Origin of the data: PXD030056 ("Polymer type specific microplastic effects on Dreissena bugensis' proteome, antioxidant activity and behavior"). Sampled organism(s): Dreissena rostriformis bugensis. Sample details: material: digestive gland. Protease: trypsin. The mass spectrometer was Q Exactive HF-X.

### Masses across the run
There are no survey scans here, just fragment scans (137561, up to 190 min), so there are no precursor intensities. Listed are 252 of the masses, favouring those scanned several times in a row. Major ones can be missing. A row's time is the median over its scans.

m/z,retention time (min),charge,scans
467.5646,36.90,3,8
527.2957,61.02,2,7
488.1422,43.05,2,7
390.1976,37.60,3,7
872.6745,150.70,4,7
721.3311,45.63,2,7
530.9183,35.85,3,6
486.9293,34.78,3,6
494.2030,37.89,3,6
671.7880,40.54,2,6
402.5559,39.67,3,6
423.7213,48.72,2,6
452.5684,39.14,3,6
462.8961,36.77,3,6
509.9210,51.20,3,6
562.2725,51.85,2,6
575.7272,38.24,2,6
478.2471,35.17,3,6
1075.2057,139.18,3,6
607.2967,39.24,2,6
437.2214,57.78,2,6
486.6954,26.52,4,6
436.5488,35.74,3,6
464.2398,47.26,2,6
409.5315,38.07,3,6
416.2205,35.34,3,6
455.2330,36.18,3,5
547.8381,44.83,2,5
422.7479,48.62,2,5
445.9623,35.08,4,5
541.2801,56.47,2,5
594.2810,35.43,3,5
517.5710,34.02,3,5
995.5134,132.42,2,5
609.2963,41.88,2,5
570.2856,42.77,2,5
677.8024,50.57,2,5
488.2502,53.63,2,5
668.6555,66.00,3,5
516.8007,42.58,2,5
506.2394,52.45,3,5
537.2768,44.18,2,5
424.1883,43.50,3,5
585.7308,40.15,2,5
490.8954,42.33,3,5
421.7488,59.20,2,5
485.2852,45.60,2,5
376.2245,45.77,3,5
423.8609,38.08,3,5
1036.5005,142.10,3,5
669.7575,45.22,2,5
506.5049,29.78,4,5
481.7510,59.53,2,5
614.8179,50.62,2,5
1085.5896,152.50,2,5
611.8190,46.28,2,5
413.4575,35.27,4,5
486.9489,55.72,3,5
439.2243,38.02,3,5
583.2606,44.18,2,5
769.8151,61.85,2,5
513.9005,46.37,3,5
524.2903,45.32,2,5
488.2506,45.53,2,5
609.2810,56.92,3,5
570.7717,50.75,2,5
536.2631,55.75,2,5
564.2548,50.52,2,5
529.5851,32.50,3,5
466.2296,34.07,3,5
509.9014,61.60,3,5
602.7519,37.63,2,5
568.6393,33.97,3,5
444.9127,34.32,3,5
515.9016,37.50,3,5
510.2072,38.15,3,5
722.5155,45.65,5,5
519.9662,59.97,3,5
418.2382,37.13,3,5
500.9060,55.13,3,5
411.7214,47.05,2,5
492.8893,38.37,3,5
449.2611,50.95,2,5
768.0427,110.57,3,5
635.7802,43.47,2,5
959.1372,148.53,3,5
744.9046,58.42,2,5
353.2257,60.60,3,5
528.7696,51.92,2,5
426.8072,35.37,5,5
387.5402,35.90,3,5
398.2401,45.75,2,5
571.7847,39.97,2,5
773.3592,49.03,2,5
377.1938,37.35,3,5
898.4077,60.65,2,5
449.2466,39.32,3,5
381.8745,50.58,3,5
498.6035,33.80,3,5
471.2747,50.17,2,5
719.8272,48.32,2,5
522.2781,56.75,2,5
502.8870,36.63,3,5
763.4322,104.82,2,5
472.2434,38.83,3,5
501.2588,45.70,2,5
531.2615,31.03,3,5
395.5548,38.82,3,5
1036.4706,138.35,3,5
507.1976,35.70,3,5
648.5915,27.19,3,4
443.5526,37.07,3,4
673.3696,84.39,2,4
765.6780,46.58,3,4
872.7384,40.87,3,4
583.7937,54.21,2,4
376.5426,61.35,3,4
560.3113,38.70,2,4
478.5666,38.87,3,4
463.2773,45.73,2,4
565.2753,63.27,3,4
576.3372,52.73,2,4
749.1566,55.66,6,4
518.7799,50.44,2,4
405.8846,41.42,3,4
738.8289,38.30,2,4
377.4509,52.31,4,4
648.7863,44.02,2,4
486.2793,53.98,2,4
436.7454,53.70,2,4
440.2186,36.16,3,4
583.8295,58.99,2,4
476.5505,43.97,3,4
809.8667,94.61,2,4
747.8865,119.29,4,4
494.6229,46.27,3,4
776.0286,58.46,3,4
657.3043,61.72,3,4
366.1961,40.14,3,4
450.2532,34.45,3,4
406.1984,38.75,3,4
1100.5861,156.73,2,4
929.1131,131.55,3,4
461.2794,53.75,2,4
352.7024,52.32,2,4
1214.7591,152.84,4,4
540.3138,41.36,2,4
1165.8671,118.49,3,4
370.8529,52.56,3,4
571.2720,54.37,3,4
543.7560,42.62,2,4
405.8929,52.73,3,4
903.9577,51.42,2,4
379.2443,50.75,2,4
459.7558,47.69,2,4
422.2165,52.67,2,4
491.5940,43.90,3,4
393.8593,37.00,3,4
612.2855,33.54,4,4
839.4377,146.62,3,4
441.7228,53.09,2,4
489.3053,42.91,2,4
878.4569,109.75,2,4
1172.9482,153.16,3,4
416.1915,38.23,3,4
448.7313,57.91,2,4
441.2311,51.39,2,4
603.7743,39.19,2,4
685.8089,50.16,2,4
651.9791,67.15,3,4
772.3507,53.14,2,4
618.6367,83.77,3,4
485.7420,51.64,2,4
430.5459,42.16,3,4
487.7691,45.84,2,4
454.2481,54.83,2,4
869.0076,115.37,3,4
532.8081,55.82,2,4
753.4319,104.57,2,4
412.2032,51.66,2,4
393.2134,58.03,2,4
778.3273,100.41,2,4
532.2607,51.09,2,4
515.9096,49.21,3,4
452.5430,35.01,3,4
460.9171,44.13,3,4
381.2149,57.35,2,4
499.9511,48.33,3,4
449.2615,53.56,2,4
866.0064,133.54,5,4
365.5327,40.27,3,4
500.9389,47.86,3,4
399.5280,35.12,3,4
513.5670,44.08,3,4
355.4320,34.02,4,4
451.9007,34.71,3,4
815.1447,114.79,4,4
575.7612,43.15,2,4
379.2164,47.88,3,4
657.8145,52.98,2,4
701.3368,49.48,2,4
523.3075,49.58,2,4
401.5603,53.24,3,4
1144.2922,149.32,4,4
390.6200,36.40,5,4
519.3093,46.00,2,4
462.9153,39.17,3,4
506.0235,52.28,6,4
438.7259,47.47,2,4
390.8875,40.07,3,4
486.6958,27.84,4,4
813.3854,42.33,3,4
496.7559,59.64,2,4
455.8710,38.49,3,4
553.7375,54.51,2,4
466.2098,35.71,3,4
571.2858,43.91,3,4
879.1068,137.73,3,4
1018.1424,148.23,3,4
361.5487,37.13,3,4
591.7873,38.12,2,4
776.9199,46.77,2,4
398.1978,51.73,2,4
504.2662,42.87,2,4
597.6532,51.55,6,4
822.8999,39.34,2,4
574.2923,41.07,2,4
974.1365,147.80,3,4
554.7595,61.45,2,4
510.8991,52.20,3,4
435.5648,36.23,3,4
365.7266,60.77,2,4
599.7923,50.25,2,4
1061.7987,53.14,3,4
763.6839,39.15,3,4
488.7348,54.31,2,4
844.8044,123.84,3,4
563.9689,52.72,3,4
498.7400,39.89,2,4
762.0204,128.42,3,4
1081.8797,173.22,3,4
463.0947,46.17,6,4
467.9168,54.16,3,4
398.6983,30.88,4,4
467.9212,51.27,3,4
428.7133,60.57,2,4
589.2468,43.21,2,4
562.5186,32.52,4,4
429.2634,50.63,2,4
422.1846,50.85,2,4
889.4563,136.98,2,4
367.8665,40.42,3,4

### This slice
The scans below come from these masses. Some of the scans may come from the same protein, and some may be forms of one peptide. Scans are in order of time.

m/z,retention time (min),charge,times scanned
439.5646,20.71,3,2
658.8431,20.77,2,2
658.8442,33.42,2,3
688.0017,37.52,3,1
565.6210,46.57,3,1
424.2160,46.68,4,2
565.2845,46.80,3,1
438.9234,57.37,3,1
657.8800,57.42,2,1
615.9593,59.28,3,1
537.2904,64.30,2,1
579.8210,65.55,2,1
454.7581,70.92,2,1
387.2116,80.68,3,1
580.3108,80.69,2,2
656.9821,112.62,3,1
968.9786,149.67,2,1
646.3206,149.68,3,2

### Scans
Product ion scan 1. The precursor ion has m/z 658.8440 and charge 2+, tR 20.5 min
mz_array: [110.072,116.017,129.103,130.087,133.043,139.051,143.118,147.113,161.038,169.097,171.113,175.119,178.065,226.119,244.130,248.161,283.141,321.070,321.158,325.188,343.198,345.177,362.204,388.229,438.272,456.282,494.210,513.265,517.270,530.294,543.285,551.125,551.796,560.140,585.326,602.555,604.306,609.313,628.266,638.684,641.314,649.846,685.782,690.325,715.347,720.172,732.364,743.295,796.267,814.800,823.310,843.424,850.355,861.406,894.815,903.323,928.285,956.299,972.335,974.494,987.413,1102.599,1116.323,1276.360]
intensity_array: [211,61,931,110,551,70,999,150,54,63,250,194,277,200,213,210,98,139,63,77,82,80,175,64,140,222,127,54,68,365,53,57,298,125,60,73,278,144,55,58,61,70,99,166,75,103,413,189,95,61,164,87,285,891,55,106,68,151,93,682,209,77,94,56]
Fragment matches: y1 at 175.12, y3 at 388.23, y4 at 517.27, y5 at 604.31, y6 at 732.36, y7 at 861.41, y8 at 974.49, y9 at 1102.60, y9 2+ at 551.80, y10 2+ at 609.31, b3 at 343.20, b4 at 456.28, b5 at 585.33, y9-NH3 2+ at 543.29, b3-H2O at 325.19, b4-H2O at 438.27, p-H2O 2+ at 649.85
Candidate peptides:
1) VDKLEQSENVR - almost certain, 99%
Source protein: Clathrin heavy chain (DPMN_010657, A0A9D4N2J7, Dreissena polymorpha)

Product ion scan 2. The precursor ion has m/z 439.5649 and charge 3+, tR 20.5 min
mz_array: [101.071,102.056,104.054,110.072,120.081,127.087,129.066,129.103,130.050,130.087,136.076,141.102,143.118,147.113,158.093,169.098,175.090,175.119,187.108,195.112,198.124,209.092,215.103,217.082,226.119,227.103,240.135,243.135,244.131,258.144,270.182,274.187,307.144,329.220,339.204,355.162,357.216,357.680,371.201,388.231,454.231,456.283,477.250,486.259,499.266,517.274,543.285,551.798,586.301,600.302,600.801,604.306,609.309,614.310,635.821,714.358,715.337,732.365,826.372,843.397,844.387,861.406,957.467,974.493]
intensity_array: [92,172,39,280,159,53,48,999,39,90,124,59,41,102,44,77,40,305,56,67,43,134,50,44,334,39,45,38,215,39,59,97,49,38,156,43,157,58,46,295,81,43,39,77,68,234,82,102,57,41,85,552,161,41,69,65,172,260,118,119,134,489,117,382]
The same neutral mass as scan 1, in a different charge state and at about the same time. Recurring here: that scan's y3, y4, y5, y6, y7, y8, y9 2+ and y10 2+.
Fragment matches: y1 at 175.12, y2 at 274.19, y3 at 388.23, y4 at 517.27, y5 at 604.31, y6 at 732.37, y7 at 861.41, y8 at 974.49, y9 2+ at 551.80, y10 2+ at 609.31, b2 at 215.10, b4 at 456.28, y1-NH3 at 158.09, y3-NH3 at 371.20, y4-H2O at 499.27, y5-H2O at 586.30, y6-H2O at 714.36, y6-NH3 at 715.34, y6-H2O 2+ at 357.68, y7-H2O at 843.40, y7-NH3 at 844.39, y8-NH3 at 957.47, y9-NH3 2+ at 543.29, y10-H2O 2+ at 600.30, y10-NH3 2+ at 600.80, a2 at 187.11, internal-SE at 217.08, internal-LE at 243.14, internal-DK at 244.13, internal-DKL at 357.22, internal-DKLE at 486.26, immonium Q at 101.07, immonium E at 102.06
Candidate peptides:
1) VDKLEQSENVR - almost certain, 99%
Source protein: Clathrin heavy chain (DPMN_010657, A0A9D4N2J7, Dreissena polymorpha)

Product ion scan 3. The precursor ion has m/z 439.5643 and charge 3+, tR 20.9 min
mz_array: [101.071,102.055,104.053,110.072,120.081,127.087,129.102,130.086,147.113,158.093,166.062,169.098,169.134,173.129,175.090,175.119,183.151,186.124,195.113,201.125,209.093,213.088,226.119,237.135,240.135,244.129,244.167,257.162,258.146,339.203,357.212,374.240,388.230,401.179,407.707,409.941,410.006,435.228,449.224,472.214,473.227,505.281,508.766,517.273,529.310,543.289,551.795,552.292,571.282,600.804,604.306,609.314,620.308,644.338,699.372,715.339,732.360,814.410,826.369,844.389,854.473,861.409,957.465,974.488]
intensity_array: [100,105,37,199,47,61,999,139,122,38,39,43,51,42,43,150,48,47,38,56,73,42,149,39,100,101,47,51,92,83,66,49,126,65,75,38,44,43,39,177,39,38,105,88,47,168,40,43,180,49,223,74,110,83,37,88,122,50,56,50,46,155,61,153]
The same precursor as scan 2 and at about the same time. Recurring here: scan 2's y3, y4, y5, y6, y7, y8, y9 2+ and y10 2+.
Fragment matches: y1 at 175.12, y3 at 388.23, y4 at 517.27, y5 at 604.31, y6 at 732.36, y7 at 861.41, y8 at 974.49, y9 2+ at 551.80, y10 2+ at 609.31, y1-NH3 at 158.09, y2-NH3 at 257.16, y6-NH3 at 715.34, y7-NH3 at 844.39, y8-NH3 at 957.47, y9-NH3 2+ at 543.29, y10-NH3 2+ at 600.80, internal-DKL at 357.21, immonium Q at 101.07, immonium E at 102.06, y9 2+ isotope at 552.29
Candidate peptides:
1) VDKLEQSENVR - almost certain, 99%
Source protein: Clathrin heavy chain (DPMN_010657, A0A9D4N2J7, Dreissena polymorpha)

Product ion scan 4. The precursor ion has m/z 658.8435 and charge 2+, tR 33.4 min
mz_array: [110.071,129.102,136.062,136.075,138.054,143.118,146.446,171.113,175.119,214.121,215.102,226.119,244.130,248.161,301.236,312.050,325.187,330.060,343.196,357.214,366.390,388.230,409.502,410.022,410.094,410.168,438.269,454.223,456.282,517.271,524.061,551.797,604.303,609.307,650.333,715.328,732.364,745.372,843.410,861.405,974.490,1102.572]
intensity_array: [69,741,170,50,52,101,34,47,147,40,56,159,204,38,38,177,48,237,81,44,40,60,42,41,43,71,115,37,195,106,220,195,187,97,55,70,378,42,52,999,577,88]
Same neutral mass as scan 2, at another charge, but 13 min later. The peaks in common include that scan's y3, y4, y5, y6, y7, y8, y9 2+ and y10 2+.
Fragment matches: y1 at 175.12, y3 at 388.23, y4 at 517.27, y5 at 604.30, y6 at 732.36, y7 at 861.41, y8 at 974.49, y9 at 1102.57, y9 2+ at 551.80, y10 2+ at 609.31, b2 at 215.10, b3 at 343.20, b4 at 456.28, y6-NH3 at 715.33, b3-H2O at 325.19, b4-H2O at 438.27, p-NH3 2+ at 650.33, internal-NV at 214.12, internal-DK at 244.13, internal-DKL at 357.21
Candidate peptides:
1) VDKLEQSENVR - almost certain, 99%
Source protein: Clathrin heavy chain (DPMN_010657, A0A9D4N2J7, Dreissena polymorpha)

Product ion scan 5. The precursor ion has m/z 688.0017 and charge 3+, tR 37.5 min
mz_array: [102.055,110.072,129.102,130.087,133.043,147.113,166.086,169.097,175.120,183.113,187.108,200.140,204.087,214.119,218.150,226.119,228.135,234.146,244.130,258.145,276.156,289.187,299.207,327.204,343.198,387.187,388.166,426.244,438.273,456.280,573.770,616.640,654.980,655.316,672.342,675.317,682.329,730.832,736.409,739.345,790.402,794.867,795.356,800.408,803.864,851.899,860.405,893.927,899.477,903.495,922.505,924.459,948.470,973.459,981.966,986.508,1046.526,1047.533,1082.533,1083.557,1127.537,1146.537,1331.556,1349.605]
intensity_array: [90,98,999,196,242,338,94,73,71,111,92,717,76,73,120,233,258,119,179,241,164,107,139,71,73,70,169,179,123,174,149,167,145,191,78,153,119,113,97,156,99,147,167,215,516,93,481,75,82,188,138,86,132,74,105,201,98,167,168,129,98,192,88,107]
Against scan 1, the neutral mass is about 745.31 Da heavier. Recurring here: that scan's b3 and b4. Moved by the same mass, divided by the ion's charge: scan 1's y9 2+ to 924.46 (y15 2+ here), y10 2+ to 981.97 (y16 2+ here).
Fragment matches: y1 at 147.11, y2 at 276.16, y11 2+ at 675.32, y12 2+ at 739.35, y13 2+ at 803.86, y14 2+ at 860.41, y15 2+ at 924.46, y15 3+ at 616.64, y16 2+ at 981.97, y16 3+ at 654.98, b3 at 343.20, b4 at 456.28, b7 at 800.41, b15 2+ at 893.93, y1-H2O at 129.10, y1-NH3 at 130.09, y2-H2O at 258.15, y3-H2O at 387.19, y12-NH3 2+ at 730.83, y13-NH3 2+ at 795.36, y14-NH3 2+ at 851.90, y16-NH3 2+ at 973.46, b4-H2O at 438.27, a2 at 187.11, p-NH3 3+ at 682.33, immonium E at 102.06, y16 3+ isotope at 655.32
Candidate peptides:
1) VDKLEQSENVRTEEEEK - almost certain, 99%
Source protein: Clathrin heavy chain (DPMN_010657, A0A9D4N2J7, Dreissena polymorpha)

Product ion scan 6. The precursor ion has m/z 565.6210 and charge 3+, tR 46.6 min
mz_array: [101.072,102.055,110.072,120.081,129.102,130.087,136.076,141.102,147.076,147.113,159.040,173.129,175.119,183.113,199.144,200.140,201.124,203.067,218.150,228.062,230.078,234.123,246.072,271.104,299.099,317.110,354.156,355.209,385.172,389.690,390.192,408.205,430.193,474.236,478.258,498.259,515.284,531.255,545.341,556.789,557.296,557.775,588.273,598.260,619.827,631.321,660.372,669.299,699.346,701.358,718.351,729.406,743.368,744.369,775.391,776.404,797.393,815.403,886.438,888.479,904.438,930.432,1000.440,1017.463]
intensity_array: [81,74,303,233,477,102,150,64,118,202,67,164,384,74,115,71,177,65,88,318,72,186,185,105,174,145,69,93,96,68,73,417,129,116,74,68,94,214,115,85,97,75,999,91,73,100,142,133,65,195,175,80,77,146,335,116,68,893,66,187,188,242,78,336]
Fragment matches: y1 at 175.12, y4 at 545.34, y5 at 660.37, y6 at 775.39, y7 at 888.48, y10 2+ at 619.83, b6 2+ at 354.16, y3-NH3 2+ at 200.14, b9-NH3 at 1017.46, a2 at 234.12, immonium E at 102.06, immonium H at 110.07, immonium F at 120.08
Candidate peptides:
1) NFGHHNVLDDEKLR picked at isotope +1 - almost certain, 99%
Source protein: Glutaredoxin-related protein 5, mitochondrial (DPMN_088325, A0A9D4QWE7, Dreissena polymorpha)

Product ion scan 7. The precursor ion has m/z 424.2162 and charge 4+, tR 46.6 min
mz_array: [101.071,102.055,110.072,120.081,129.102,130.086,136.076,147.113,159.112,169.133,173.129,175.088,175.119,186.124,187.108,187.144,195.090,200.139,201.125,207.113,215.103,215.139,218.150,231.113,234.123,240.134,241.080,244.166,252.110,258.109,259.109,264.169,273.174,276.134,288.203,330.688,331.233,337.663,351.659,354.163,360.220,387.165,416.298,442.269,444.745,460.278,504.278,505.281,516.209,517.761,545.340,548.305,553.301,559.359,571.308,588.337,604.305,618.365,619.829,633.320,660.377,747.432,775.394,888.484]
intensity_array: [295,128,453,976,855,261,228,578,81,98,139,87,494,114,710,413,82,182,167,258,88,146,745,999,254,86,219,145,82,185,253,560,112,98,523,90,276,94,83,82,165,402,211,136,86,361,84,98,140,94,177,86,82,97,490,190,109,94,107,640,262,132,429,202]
Fragment matches: y1 at 175.12, y2 at 288.20, y3 at 416.30, y4 at 545.34, y4 2+ at 273.17, y5 2+ at 330.69, y6 at 775.39, y7 at 888.48, y7 2+ at 444.75, y10 2+ at 619.83, y3-NH3 2+ at 200.14, y4-H2O 2+ at 264.17, a2 at 234.12, immonium E at 102.06, immonium H at 110.07, immonium F at 120.08
Candidate peptides:
1) NFGHHNVLDDEKLR - almost certain, 99%
Source protein: Glutaredoxin-related protein 5, mitochondrial (DPMN_088325, A0A9D4QWE7, Dreissena polymorpha)

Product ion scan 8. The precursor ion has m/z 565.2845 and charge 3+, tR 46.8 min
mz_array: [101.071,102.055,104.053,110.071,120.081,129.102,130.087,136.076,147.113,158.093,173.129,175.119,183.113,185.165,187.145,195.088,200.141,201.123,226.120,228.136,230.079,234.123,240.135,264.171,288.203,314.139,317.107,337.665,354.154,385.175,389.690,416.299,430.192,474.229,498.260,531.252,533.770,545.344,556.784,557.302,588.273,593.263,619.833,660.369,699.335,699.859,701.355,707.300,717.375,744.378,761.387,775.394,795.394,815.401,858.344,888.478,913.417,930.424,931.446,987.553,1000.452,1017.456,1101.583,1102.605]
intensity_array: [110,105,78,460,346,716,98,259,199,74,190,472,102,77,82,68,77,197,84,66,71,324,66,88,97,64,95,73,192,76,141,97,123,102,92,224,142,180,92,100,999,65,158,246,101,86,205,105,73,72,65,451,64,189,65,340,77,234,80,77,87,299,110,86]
The same neutral mass as scan 7, at another charge and at about the same time. Shared peaks include scan 7's y1, y2, y3, y4, y6, y7 and y10 2+.
Fragment matches: y1 at 175.12, y2 at 288.20, y3 at 416.30, y4 at 545.34, y5 at 660.37, y6 at 775.39, y7 at 888.48, y8 at 987.55, y9 at 1101.58, y10 2+ at 619.83, b5 at 593.26, b6 at 707.30, b6 2+ at 354.15, y1-NH3 at 158.09, y3-NH3 2+ at 200.14, y4-H2O 2+ at 264.17, b9-NH3 at 1017.46, a2 at 234.12, internal-GH at 195.09, immonium E at 102.06, immonium H at 110.07, immonium F at 120.08
Candidate peptides:
1) NFGHHNVLDDEKLR - almost certain, 99%
Source protein: Glutaredoxin-related protein 5, mitochondrial (DPMN_088325, A0A9D4QWE7, Dreissena polymorpha)

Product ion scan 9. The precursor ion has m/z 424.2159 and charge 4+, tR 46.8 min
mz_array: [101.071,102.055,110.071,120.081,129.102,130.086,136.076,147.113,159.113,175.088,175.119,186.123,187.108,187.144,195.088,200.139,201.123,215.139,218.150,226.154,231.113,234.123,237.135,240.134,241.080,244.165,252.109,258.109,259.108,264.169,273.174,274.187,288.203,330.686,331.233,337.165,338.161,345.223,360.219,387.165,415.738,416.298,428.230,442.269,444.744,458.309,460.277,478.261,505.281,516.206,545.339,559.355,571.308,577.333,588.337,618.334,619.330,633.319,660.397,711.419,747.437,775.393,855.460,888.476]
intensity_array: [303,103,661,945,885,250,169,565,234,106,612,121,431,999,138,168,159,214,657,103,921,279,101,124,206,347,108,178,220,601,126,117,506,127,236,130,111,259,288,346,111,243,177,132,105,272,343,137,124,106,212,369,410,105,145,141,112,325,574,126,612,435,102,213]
Same precursor as scan 7 and at about the same time. Recurring here: that scan's y2, y3, y4, y4 2+, y5 2+, y6, y7 and y7 2+.
Fragment matches: y1 at 175.12, y2 at 288.20, y3 at 416.30, y4 at 545.34, y4 2+ at 273.17, y5 2+ at 330.69, y6 at 775.39, y7 at 888.48, y7 2+ at 444.74, y3-NH3 2+ at 200.14, y4-H2O 2+ at 264.17, a2 at 234.12, immonium E at 102.06, immonium H at 110.07, immonium F at 120.08
Candidate peptides:
1) NFGHHNVLDDEKLR - almost certain, 99%
Source protein: Glutaredoxin-related protein 5, mitochondrial (DPMN_088325, A0A9D4QWE7, Dreissena polymorpha)

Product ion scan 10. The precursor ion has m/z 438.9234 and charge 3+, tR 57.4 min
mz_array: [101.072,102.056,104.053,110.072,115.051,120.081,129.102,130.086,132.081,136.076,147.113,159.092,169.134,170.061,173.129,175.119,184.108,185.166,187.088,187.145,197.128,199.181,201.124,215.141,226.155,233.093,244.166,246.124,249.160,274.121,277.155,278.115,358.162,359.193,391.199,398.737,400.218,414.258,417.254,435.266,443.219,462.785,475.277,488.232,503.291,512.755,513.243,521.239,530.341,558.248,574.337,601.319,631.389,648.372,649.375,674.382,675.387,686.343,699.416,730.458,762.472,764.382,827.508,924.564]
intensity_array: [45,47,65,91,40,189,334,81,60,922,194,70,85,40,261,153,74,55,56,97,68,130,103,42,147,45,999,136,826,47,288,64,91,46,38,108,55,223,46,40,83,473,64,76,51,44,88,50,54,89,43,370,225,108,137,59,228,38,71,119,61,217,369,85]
Fragment matches: y1 at 147.11, y3 at 417.25, y4 at 530.34, y5 at 631.39, y6 at 730.46, y7 at 827.51, y7 2+ at 414.26, y8 at 924.56, y8 2+ at 462.79, b2 at 277.16, b3 at 391.20, y1-H2O at 129.10, y1-NH3 at 130.09, a2 at 249.16, internal-PV-CO at 169.13, internal-VT-CO at 173.13, internal-TL-CO at 187.15, internal-PV at 197.13, internal-VT at 201.12, internal-TL at 215.14, internal-YN at 278.12, immonium Y at 136.08
Candidate peptides:
1) IYNPPVTLNRK - almost certain, 99%
Source protein: Uncharacterized protein (DPMN_101636, A0A9D4RA92, Dreissena polymorpha)
Likely also present: LYLEDPK, 2+, precursor 439.24. Ions: y2 at 244.17, y3 at 359.19, y4 at 488.23, y5 at 601.32, y6 at 764.38

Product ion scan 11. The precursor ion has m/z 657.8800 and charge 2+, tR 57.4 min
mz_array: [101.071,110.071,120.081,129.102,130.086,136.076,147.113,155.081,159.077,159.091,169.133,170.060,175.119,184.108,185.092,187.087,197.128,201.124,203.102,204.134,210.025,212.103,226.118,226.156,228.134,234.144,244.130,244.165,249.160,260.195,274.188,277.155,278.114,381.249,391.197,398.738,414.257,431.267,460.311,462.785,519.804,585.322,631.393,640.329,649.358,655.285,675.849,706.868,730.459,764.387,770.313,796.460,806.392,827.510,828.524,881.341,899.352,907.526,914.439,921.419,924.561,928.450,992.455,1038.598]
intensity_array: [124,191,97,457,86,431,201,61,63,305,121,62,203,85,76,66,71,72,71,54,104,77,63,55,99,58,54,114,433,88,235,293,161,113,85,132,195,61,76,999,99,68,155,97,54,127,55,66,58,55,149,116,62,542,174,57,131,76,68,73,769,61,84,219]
The same neutral mass as scan 10, in a different charge state and at about the same time. Recurring here: scan 10's b3, y1, y5, y6, y7, y7 2+, y8 and y8 2+.
Fragment matches: y1 at 147.11, y5 at 631.39, y6 at 730.46, y7 at 827.51, y7 2+ at 414.26, y8 at 924.56, y8 2+ at 462.79, y9 at 1038.60, y9 2+ at 519.80, b2 at 277.16, b3 at 391.20, y1-H2O at 129.10, y1-NH3 at 130.09, y8-NH3 at 907.53, a2 at 249.16, p-NH3 2+ at 649.36, internal-PV-CO at 169.13, internal-NP-CO at 184.11, internal-PV at 197.13, internal-VT at 201.12, internal-NP at 212.10, internal-LN at 228.13, internal-YN at 278.11, immonium Y at 136.08
Candidate peptides:
1) IYNPPVTLNRK - almost certain, 99%
Source protein: Uncharacterized protein (DPMN_101636, A0A9D4RA92, Dreissena polymorpha)

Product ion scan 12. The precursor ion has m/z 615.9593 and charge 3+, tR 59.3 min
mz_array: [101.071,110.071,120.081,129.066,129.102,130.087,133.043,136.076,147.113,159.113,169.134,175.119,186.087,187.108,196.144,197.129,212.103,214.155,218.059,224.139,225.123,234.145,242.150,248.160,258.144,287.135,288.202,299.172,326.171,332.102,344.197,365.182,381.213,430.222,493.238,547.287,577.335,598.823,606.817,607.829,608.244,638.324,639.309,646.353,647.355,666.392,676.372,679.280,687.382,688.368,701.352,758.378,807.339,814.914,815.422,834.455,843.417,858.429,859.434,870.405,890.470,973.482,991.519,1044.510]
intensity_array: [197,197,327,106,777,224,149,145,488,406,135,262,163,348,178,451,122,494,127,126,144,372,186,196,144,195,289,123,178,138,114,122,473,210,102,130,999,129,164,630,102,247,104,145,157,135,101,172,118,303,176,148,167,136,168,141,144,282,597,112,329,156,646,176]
Fragment matches: y1 at 175.12, y5 at 608.24, y6 at 679.28, y7 at 807.34, y12 2+ at 701.35, y14 2+ at 814.91, b2 at 218.06, b3 at 332.10, b7 at 843.42, a1 at 133.04, a7 at 815.42, immonium Q at 101.07
Candidate peptides:
1) C(+57.02)GNILREPVQATC(+57.02)GDR - highly likely, 90%
Source protein: RING-type domain-containing protein (DPMN_148440, A0A9D4J1J0, Dreissena polymorpha)
Likely also present: SVANPDVGSDLR, 2+, precursor 615.31. Ions: b2 at 187.11, b3 at 258.14, y2 at 288.20, y5 at 547.29, y6 at 646.35, y8 at 858.43

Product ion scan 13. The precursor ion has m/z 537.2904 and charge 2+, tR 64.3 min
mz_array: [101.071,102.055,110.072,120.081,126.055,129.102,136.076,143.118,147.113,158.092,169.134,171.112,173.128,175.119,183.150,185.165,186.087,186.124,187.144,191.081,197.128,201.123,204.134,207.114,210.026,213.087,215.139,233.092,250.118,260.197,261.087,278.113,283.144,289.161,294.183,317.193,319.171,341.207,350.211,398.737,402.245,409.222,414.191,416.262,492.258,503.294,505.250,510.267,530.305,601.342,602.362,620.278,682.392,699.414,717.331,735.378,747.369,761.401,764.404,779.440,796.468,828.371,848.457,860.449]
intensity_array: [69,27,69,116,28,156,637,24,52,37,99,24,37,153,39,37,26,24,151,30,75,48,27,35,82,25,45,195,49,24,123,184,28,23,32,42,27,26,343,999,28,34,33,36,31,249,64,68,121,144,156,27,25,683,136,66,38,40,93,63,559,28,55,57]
Fragment matches: y1 at 175.12, y2 at 289.16, y3 at 402.25, y4 at 503.29, y5 at 602.36, y6 at 699.41, y6 2+ at 350.21, y7 at 796.47, y7 2+ at 398.74, b2 at 278.11, y1-NH3 at 158.09, y6-NH3 at 682.39, y6-H2O 2+ at 341.21, y7-NH3 at 779.44, b2-NH3 at 261.09, a2 at 250.12, internal-PV-CO at 169.13, internal-VT-CO at 173.13, internal-TL-CO at 187.14, internal-PV at 197.13, internal-VT at 201.12, internal-TL at 215.14, internal-PPV at 294.18, immonium Y at 136.08
Candidate peptides:
1) YNPPVTLNR - almost certain, 99%
Source protein: Uncharacterized protein (DPMN_101636, A0A9D4RA92, Dreissena polymorpha)

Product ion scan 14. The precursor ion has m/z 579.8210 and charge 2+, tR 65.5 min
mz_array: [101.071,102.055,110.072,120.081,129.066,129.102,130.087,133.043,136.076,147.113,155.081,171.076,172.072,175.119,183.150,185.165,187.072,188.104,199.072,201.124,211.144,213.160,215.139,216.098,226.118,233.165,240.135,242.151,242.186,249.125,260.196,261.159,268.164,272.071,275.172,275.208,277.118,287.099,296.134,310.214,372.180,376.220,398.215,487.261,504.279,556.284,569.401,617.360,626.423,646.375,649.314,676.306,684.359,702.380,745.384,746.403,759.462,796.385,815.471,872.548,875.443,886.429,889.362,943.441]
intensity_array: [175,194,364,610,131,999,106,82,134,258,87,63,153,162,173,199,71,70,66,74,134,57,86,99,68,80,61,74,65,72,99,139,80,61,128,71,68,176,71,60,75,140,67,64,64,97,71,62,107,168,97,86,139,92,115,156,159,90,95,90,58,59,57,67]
Fragment matches: y1 at 147.11, y2 at 275.21, y5 at 646.38, y6 at 759.46, y7 at 872.55, b2 at 172.07, b3 at 287.10, y1-H2O at 129.10, y1-NH3 at 130.09, immonium E at 102.06
Candidate peptides:
1) NGDLIEELKK - highly likely, 90%
Source protein: Glutaredoxin-related protein 5, mitochondrial (DPMN_088325, A0A9D4QWE7, Dreissena polymorpha)

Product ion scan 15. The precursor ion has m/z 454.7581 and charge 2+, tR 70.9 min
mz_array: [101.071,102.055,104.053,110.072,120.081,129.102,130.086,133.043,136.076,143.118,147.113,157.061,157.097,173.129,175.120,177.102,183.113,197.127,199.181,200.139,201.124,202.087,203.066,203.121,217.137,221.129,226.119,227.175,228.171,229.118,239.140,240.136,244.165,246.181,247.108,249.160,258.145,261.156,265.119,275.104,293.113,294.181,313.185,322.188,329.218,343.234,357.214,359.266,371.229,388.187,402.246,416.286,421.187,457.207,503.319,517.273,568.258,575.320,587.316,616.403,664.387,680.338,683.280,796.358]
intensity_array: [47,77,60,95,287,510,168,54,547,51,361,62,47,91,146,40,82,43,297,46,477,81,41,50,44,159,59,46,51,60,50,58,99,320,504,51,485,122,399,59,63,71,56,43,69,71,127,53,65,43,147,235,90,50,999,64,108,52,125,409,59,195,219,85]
Fragment matches: y1 at 147.11, y2 at 246.18, y3 at 359.27, y4 at 416.29, y5 at 503.32, y6 at 616.40, b2 at 293.11, y1-H2O at 129.10, y1-NH3 at 130.09, y2-H2O at 228.17, b2-H2O at 275.10, b3-H2O at 388.19, a1 at 102.06, a2 at 265.12, internal-ISG-H2O at 240.14, internal-ISG at 258.15, internal-SGLV at 357.21, internal-ISGL at 371.23, immonium Y at 136.08
Candidate peptides:
1) EYISGLVK - almost certain, 99%
Source protein: Glutaredoxin-related protein 5, mitochondrial (DPMN_088325, A0A9D4QWE7, Dreissena polymorpha)

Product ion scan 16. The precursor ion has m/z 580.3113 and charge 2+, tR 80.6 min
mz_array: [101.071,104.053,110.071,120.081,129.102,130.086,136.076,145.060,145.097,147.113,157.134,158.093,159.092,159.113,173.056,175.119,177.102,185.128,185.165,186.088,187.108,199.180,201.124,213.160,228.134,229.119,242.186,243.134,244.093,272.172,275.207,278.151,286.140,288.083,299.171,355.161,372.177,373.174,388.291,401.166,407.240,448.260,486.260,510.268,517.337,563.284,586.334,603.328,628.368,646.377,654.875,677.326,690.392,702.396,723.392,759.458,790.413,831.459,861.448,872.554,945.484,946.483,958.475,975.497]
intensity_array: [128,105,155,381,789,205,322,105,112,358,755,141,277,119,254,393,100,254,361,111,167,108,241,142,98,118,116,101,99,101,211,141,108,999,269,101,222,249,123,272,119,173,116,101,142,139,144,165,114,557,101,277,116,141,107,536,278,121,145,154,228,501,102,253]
Against scan 14, the neutral mass is about 0.98 Da heavier. The peaks in common include that scan's y1, y2, y5 and y6. Shifted by that mass: scan 14's b2 to 173.06, b3 to 288.08.
Fragment matches: y1 at 147.11, y2 at 275.21, y3 at 388.29, y4 at 517.34, y5 at 646.38, y6 at 759.46, b2 at 173.06, b3 at 288.08, b4 at 401.17, y1-H2O at 129.10, y1-NH3 at 130.09, y5-H2O at 628.37, a2 at 145.06, a4 at 373.17, internal-GDL at 286.14, internal-IEE at 372.18
Candidate peptides:
1) N(+0.98)GDLIEELKK - almost certain, 98%
Source protein: Glutaredoxin-related protein 5, mitochondrial (DPMN_088325, A0A9D4QWE7, Dreissena polymorpha)

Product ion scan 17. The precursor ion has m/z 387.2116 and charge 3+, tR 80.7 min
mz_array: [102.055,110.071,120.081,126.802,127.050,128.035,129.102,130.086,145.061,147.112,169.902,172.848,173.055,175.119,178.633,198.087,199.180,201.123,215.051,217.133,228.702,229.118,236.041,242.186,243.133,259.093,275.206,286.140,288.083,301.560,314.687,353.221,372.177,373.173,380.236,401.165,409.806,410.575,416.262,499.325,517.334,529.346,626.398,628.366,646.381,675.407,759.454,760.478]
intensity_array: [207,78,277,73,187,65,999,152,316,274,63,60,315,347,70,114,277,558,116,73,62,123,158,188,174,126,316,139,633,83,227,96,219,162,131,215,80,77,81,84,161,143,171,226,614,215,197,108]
The same neutral mass as scan 16, at another charge and at about the same time. Recurring here: scan 16's b2, b3, b4, y1, y2, y4, y5 and y6.
Fragment matches: y1 at 147.11, y2 at 275.21, y4 at 517.33, y5 at 646.38, y6 at 759.45, y6 2+ at 380.24, b2 at 173.06, b3 at 288.08, b4 at 401.17, y1-H2O at 129.10, y1-NH3 at 130.09, y4-H2O at 499.33, y5-H2O at 628.37, y5-H2O 2+ at 314.69, a2 at 145.06, a4 at 373.17, internal-GDL at 286.14, internal-IEE at 372.18, immonium E at 102.06
Candidate peptides:
1) N(+0.98)GDLIEELKK - almost certain, 98%
Source protein: Glutaredoxin-related protein 5, mitochondrial (DPMN_088325, A0A9D4QWE7, Dreissena polymorpha)

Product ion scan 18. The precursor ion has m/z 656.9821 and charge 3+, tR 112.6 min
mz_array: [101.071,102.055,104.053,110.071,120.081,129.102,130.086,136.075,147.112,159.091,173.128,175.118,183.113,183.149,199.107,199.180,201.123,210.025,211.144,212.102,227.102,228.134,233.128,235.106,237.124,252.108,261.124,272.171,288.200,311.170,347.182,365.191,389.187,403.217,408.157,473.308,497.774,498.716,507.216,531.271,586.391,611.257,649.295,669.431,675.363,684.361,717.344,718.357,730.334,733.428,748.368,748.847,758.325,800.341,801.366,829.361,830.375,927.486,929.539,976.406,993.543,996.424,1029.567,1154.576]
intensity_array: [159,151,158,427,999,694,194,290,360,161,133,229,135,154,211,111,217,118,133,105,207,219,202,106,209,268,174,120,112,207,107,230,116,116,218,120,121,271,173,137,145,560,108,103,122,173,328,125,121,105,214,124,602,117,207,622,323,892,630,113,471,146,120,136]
Fragment matches: y1 at 147.11, y3 2+ at 173.13, y4 at 473.31, y5 at 586.39, y6 at 733.43, y8 at 993.54, b2 at 252.11, b3 at 365.19, b5 at 611.26, b6 at 758.33, b7 at 829.36, b8 at 976.41, y1-H2O at 129.10, y1-NH3 at 130.09, y6-CH4SO at 669.43, y8-CH4SO at 929.54, b3-H2O at 347.18, a6 at 730.33, a7 at 801.37, internal-M(+15.99)IQ at 389.19, internal-M(+15.99)PY at 408.16, internal-PYM(+15.99)IQ at 649.30, internal-PYM(+15.99)IQV at 748.37, immonium Q at 101.07, immonium M at 104.05, immonium H at 110.07, immonium F at 120.08, immonium Y at 136.08
Candidate peptides:
1) HNIMDFAM(+15.99)PYM(+15.99)IQVVK - almost certain, 99%
Source protein: Clathrin heavy chain (DPMN_010657, A0A9D4N2J7, Dreissena polymorpha)

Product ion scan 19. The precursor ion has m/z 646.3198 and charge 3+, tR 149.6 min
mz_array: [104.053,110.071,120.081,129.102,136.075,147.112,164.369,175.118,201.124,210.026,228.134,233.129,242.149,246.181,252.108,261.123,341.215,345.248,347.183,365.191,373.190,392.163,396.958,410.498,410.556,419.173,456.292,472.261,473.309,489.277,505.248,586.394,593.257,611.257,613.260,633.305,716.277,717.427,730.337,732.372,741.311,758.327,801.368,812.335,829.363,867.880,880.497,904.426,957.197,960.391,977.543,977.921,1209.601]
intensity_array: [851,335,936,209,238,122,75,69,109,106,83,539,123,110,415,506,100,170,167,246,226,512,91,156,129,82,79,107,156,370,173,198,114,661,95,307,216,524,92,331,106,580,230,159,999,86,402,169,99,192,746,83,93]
Relative to scan 18, the neutral mass is about 31.99 Da lighter. The peaks in common include scan 18's b2, b3, b5, b6, b7, y1, y4 and y5.
Fragment matches: y1 at 147.11, y2 at 246.18, y3 at 345.25, y4 at 473.31, y5 at 586.39, y6 at 717.43, y7 at 880.50, y8 at 977.54, y8 2+ at 489.28, b2 at 252.11, b3 at 365.19, b5 at 611.26, b6 at 758.33, b7 at 829.36, b8 at 960.39, y1-H2O at 129.10, b3-H2O at 347.18, b5-H2O at 593.26, b6-NH3 at 741.31, b7-NH3 at 812.34, a7 at 801.37, internal-NI at 228.13, internal-PY-CO at 233.13, internal-IQ at 242.15, internal-PY at 261.12, internal-IQV at 341.22, internal-MIQ at 373.19, internal-MPY at 392.16, internal-PYMI at 505.25, internal-PYMIQ at 633.31, internal-PYMIQV at 732.37, immonium M at 104.05, immonium H at 110.07, immonium F at 120.08, immonium Y at 136.08
Candidate peptides:
1) HNIMDFAMPYMIQVVK - almost certain, 99%
Source protein: Clathrin heavy chain (DPMN_010657, A0A9D4N2J7, Dreissena polymorpha)

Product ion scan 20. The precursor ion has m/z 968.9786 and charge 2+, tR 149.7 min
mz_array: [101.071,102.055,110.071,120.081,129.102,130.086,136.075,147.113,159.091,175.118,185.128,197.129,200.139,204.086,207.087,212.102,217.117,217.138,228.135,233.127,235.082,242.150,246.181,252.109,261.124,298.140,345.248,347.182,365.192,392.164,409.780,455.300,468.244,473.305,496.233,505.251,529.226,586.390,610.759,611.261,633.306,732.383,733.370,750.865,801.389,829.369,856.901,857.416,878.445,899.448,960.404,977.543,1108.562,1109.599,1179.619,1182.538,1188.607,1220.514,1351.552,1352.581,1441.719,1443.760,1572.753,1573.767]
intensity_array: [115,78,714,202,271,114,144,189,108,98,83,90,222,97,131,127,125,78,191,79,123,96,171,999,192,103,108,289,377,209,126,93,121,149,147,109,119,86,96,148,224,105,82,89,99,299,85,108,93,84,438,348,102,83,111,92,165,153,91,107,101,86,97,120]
The same neutral mass as scan 19, in a different charge state and at about the same time. Recurring here: scan 19's b7, b8, y1, y2, y3, y4, y5 and y8.
Fragment matches: y1 at 147.11, y2 at 246.18, y3 at 345.25, y4 at 473.31, y5 at 586.39, y8 at 977.54, y10 at 1179.62, y12 at 1441.72, y13 at 1572.75, b2 at 252.11, b3 at 365.19, b4 at 496.23, b5 at 611.26, b7 at 829.37, b8 at 960.40, b9 2+ at 529.23, b10 at 1220.51, b10 2+ at 610.76, b11 at 1351.55, y1-H2O at 129.10, y1-NH3 at 130.09, b2-NH3 at 235.08, b3-H2O at 347.18, internal-NI-CO at 200.14, internal-NI at 228.14, internal-PY-CO at 233.13, internal-IQ at 242.15, internal-PY at 261.12, internal-MPY at 392.16, internal-PYMIQ at 633.31, immonium Q at 101.07, immonium H at 110.07, immonium F at 120.08, immonium Y at 136.08, y13 isotope at 1573.77
Candidate peptides:
1) HNIMDFAMPYMIQVVK - almost certain, 99%
Source protein: Clathrin heavy chain (DPMN_010657, A0A9D4N2J7, Dreissena polymorpha)

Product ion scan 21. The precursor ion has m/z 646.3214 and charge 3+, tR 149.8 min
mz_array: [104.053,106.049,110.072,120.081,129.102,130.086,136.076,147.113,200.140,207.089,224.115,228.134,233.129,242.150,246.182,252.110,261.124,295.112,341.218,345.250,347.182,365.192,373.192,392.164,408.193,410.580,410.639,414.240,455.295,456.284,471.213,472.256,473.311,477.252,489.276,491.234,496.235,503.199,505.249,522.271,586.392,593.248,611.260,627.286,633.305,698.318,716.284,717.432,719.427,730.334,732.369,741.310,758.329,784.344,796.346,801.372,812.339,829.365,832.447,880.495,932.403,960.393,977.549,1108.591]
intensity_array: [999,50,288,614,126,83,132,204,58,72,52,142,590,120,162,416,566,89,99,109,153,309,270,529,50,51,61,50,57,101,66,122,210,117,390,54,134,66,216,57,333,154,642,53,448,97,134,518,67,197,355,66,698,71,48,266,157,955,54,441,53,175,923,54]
The same neutral mass as scan 20, at another charge and at about the same time. Recurring here: scan 20's b5, b7, y1, y2, y3, y4, y5 and y8.
Fragment matches: y1 at 147.11, y2 at 246.18, y3 at 345.25, y4 at 473.31, y5 at 586.39, y6 at 717.43, y7 at 880.50, y8 at 977.55, y8 2+ at 489.28, y9 at 1108.59, b2 at 252.11, b3 at 365.19, b4 at 496.24, b5 at 611.26, b6 at 758.33, b7 at 829.37, y1-H2O at 129.10, y1-NH3 at 130.09, y4-H2O at 455.30, y4-NH3 at 456.28, b3-H2O at 347.18, b5-H2O at 593.25, b7-NH3 at 812.34, a2 at 224.12, a6 at 730.33, a7 at 801.37, internal-NI-CO at 200.14, internal-NI at 228.13, internal-PY-CO at 233.13, internal-IQ at 242.15, internal-PY at 261.12, internal-YM at 295.11, internal-IQV at 341.22, internal-MIQ at 373.19, internal-MPY at 392.16, internal-YMI at 408.19, internal-MIQV at 472.26, internal-PYMI at 505.25, internal-PYMIQ at 633.31, immonium M at 104.05, immonium H at 110.07, immonium F at 120.08, immonium Y at 136.08
Candidate peptides:
1) HNIMDFAMPYMIQVVK - almost certain, 99%
Source protein: Clathrin heavy chain (DPMN_010657, A0A9D4N2J7, Dreissena polymorpha)

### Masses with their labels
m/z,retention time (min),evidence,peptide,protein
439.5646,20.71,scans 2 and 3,VDKLEQSENVR,Clathrin heavy chain (A0A9D4N2J7)
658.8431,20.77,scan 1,VDKLEQSENVR,Clathrin heavy chain (A0A9D4N2J7)
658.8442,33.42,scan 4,VDKLEQSENVR,Clathrin heavy chain (A0A9D4N2J7)
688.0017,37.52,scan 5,VDKLEQSENVRTEEEEK,Clathrin heavy chain (A0A9D4N2J7)
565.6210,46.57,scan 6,NFGHHNVLDDEKLR picked at isotope +1,"Glutaredoxin-related protein 5, mitochondrial (A0A9D4QWE7)"
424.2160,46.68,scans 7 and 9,NFGHHNVLDDEKLR,"Glutaredoxin-related protein 5, mitochondrial (A0A9D4QWE7)"
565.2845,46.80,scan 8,NFGHHNVLDDEKLR,"Glutaredoxin-related protein 5, mitochondrial (A0A9D4QWE7)"
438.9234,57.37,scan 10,IYNPPVTLNRK,Uncharacterized protein (A0A9D4RA92)
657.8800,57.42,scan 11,IYNPPVTLNRK,Uncharacterized protein (A0A9D4RA92)
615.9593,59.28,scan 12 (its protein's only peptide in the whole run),C(+57.02)GNILREPVQATC(+57.02)GDR,RING-type domain-containing protein (A0A9D4J1J0) (rests on one peptide)
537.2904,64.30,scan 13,YNPPVTLNR,Uncharacterized protein (A0A9D4RA92)
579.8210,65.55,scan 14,NGDLIEELKK,"Glutaredoxin-related protein 5, mitochondrial (A0A9D4QWE7)"
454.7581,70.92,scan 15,EYISGLVK,"Glutaredoxin-related protein 5, mitochondrial (A0A9D4QWE7)"
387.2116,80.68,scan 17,N(+0.98)GDLIEELKK,"Glutaredoxin-related protein 5, mitochondrial (A0A9D4QWE7)"
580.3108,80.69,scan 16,N(+0.98)GDLIEELKK,"Glutaredoxin-related protein 5, mitochondrial (A0A9D4QWE7)"
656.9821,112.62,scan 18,HNIMDFAM(+15.99)PYM(+15.99)IQVVK,Clathrin heavy chain (A0A9D4N2J7)
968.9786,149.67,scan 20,HNIMDFAMPYMIQVVK,Clathrin heavy chain (A0A9D4N2J7)
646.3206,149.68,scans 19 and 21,HNIMDFAMPYMIQVVK,Clathrin heavy chain (A0A9D4N2J7)

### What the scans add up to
- Scans 1, 2, 3, 4, 5, 18, 19, 20 and 21: 3 peptides of Clathrin heavy chain (DPMN_010657, A0A9D4N2J7, Dreissena polymorpha). These scans cover residues 891-906 and 912-928 of its 974 residues.
- Scans 6, 7, 8, 9, 14, 15, 16 and 17: 3 peptides of Glutaredoxin-related protein 5, mitochondrial (DPMN_088325, A0A9D4QWE7, Dreissena polymorpha). These scans cover residues 33-40, 74-87 and 121-130 of its 148 residues.
- Scans 10, 11 and 13: 2 peptides of Uncharacterized protein (DPMN_101636, A0A9D4RA92, Dreissena polymorpha). These scans cover residues 22-32 of its 123 residues.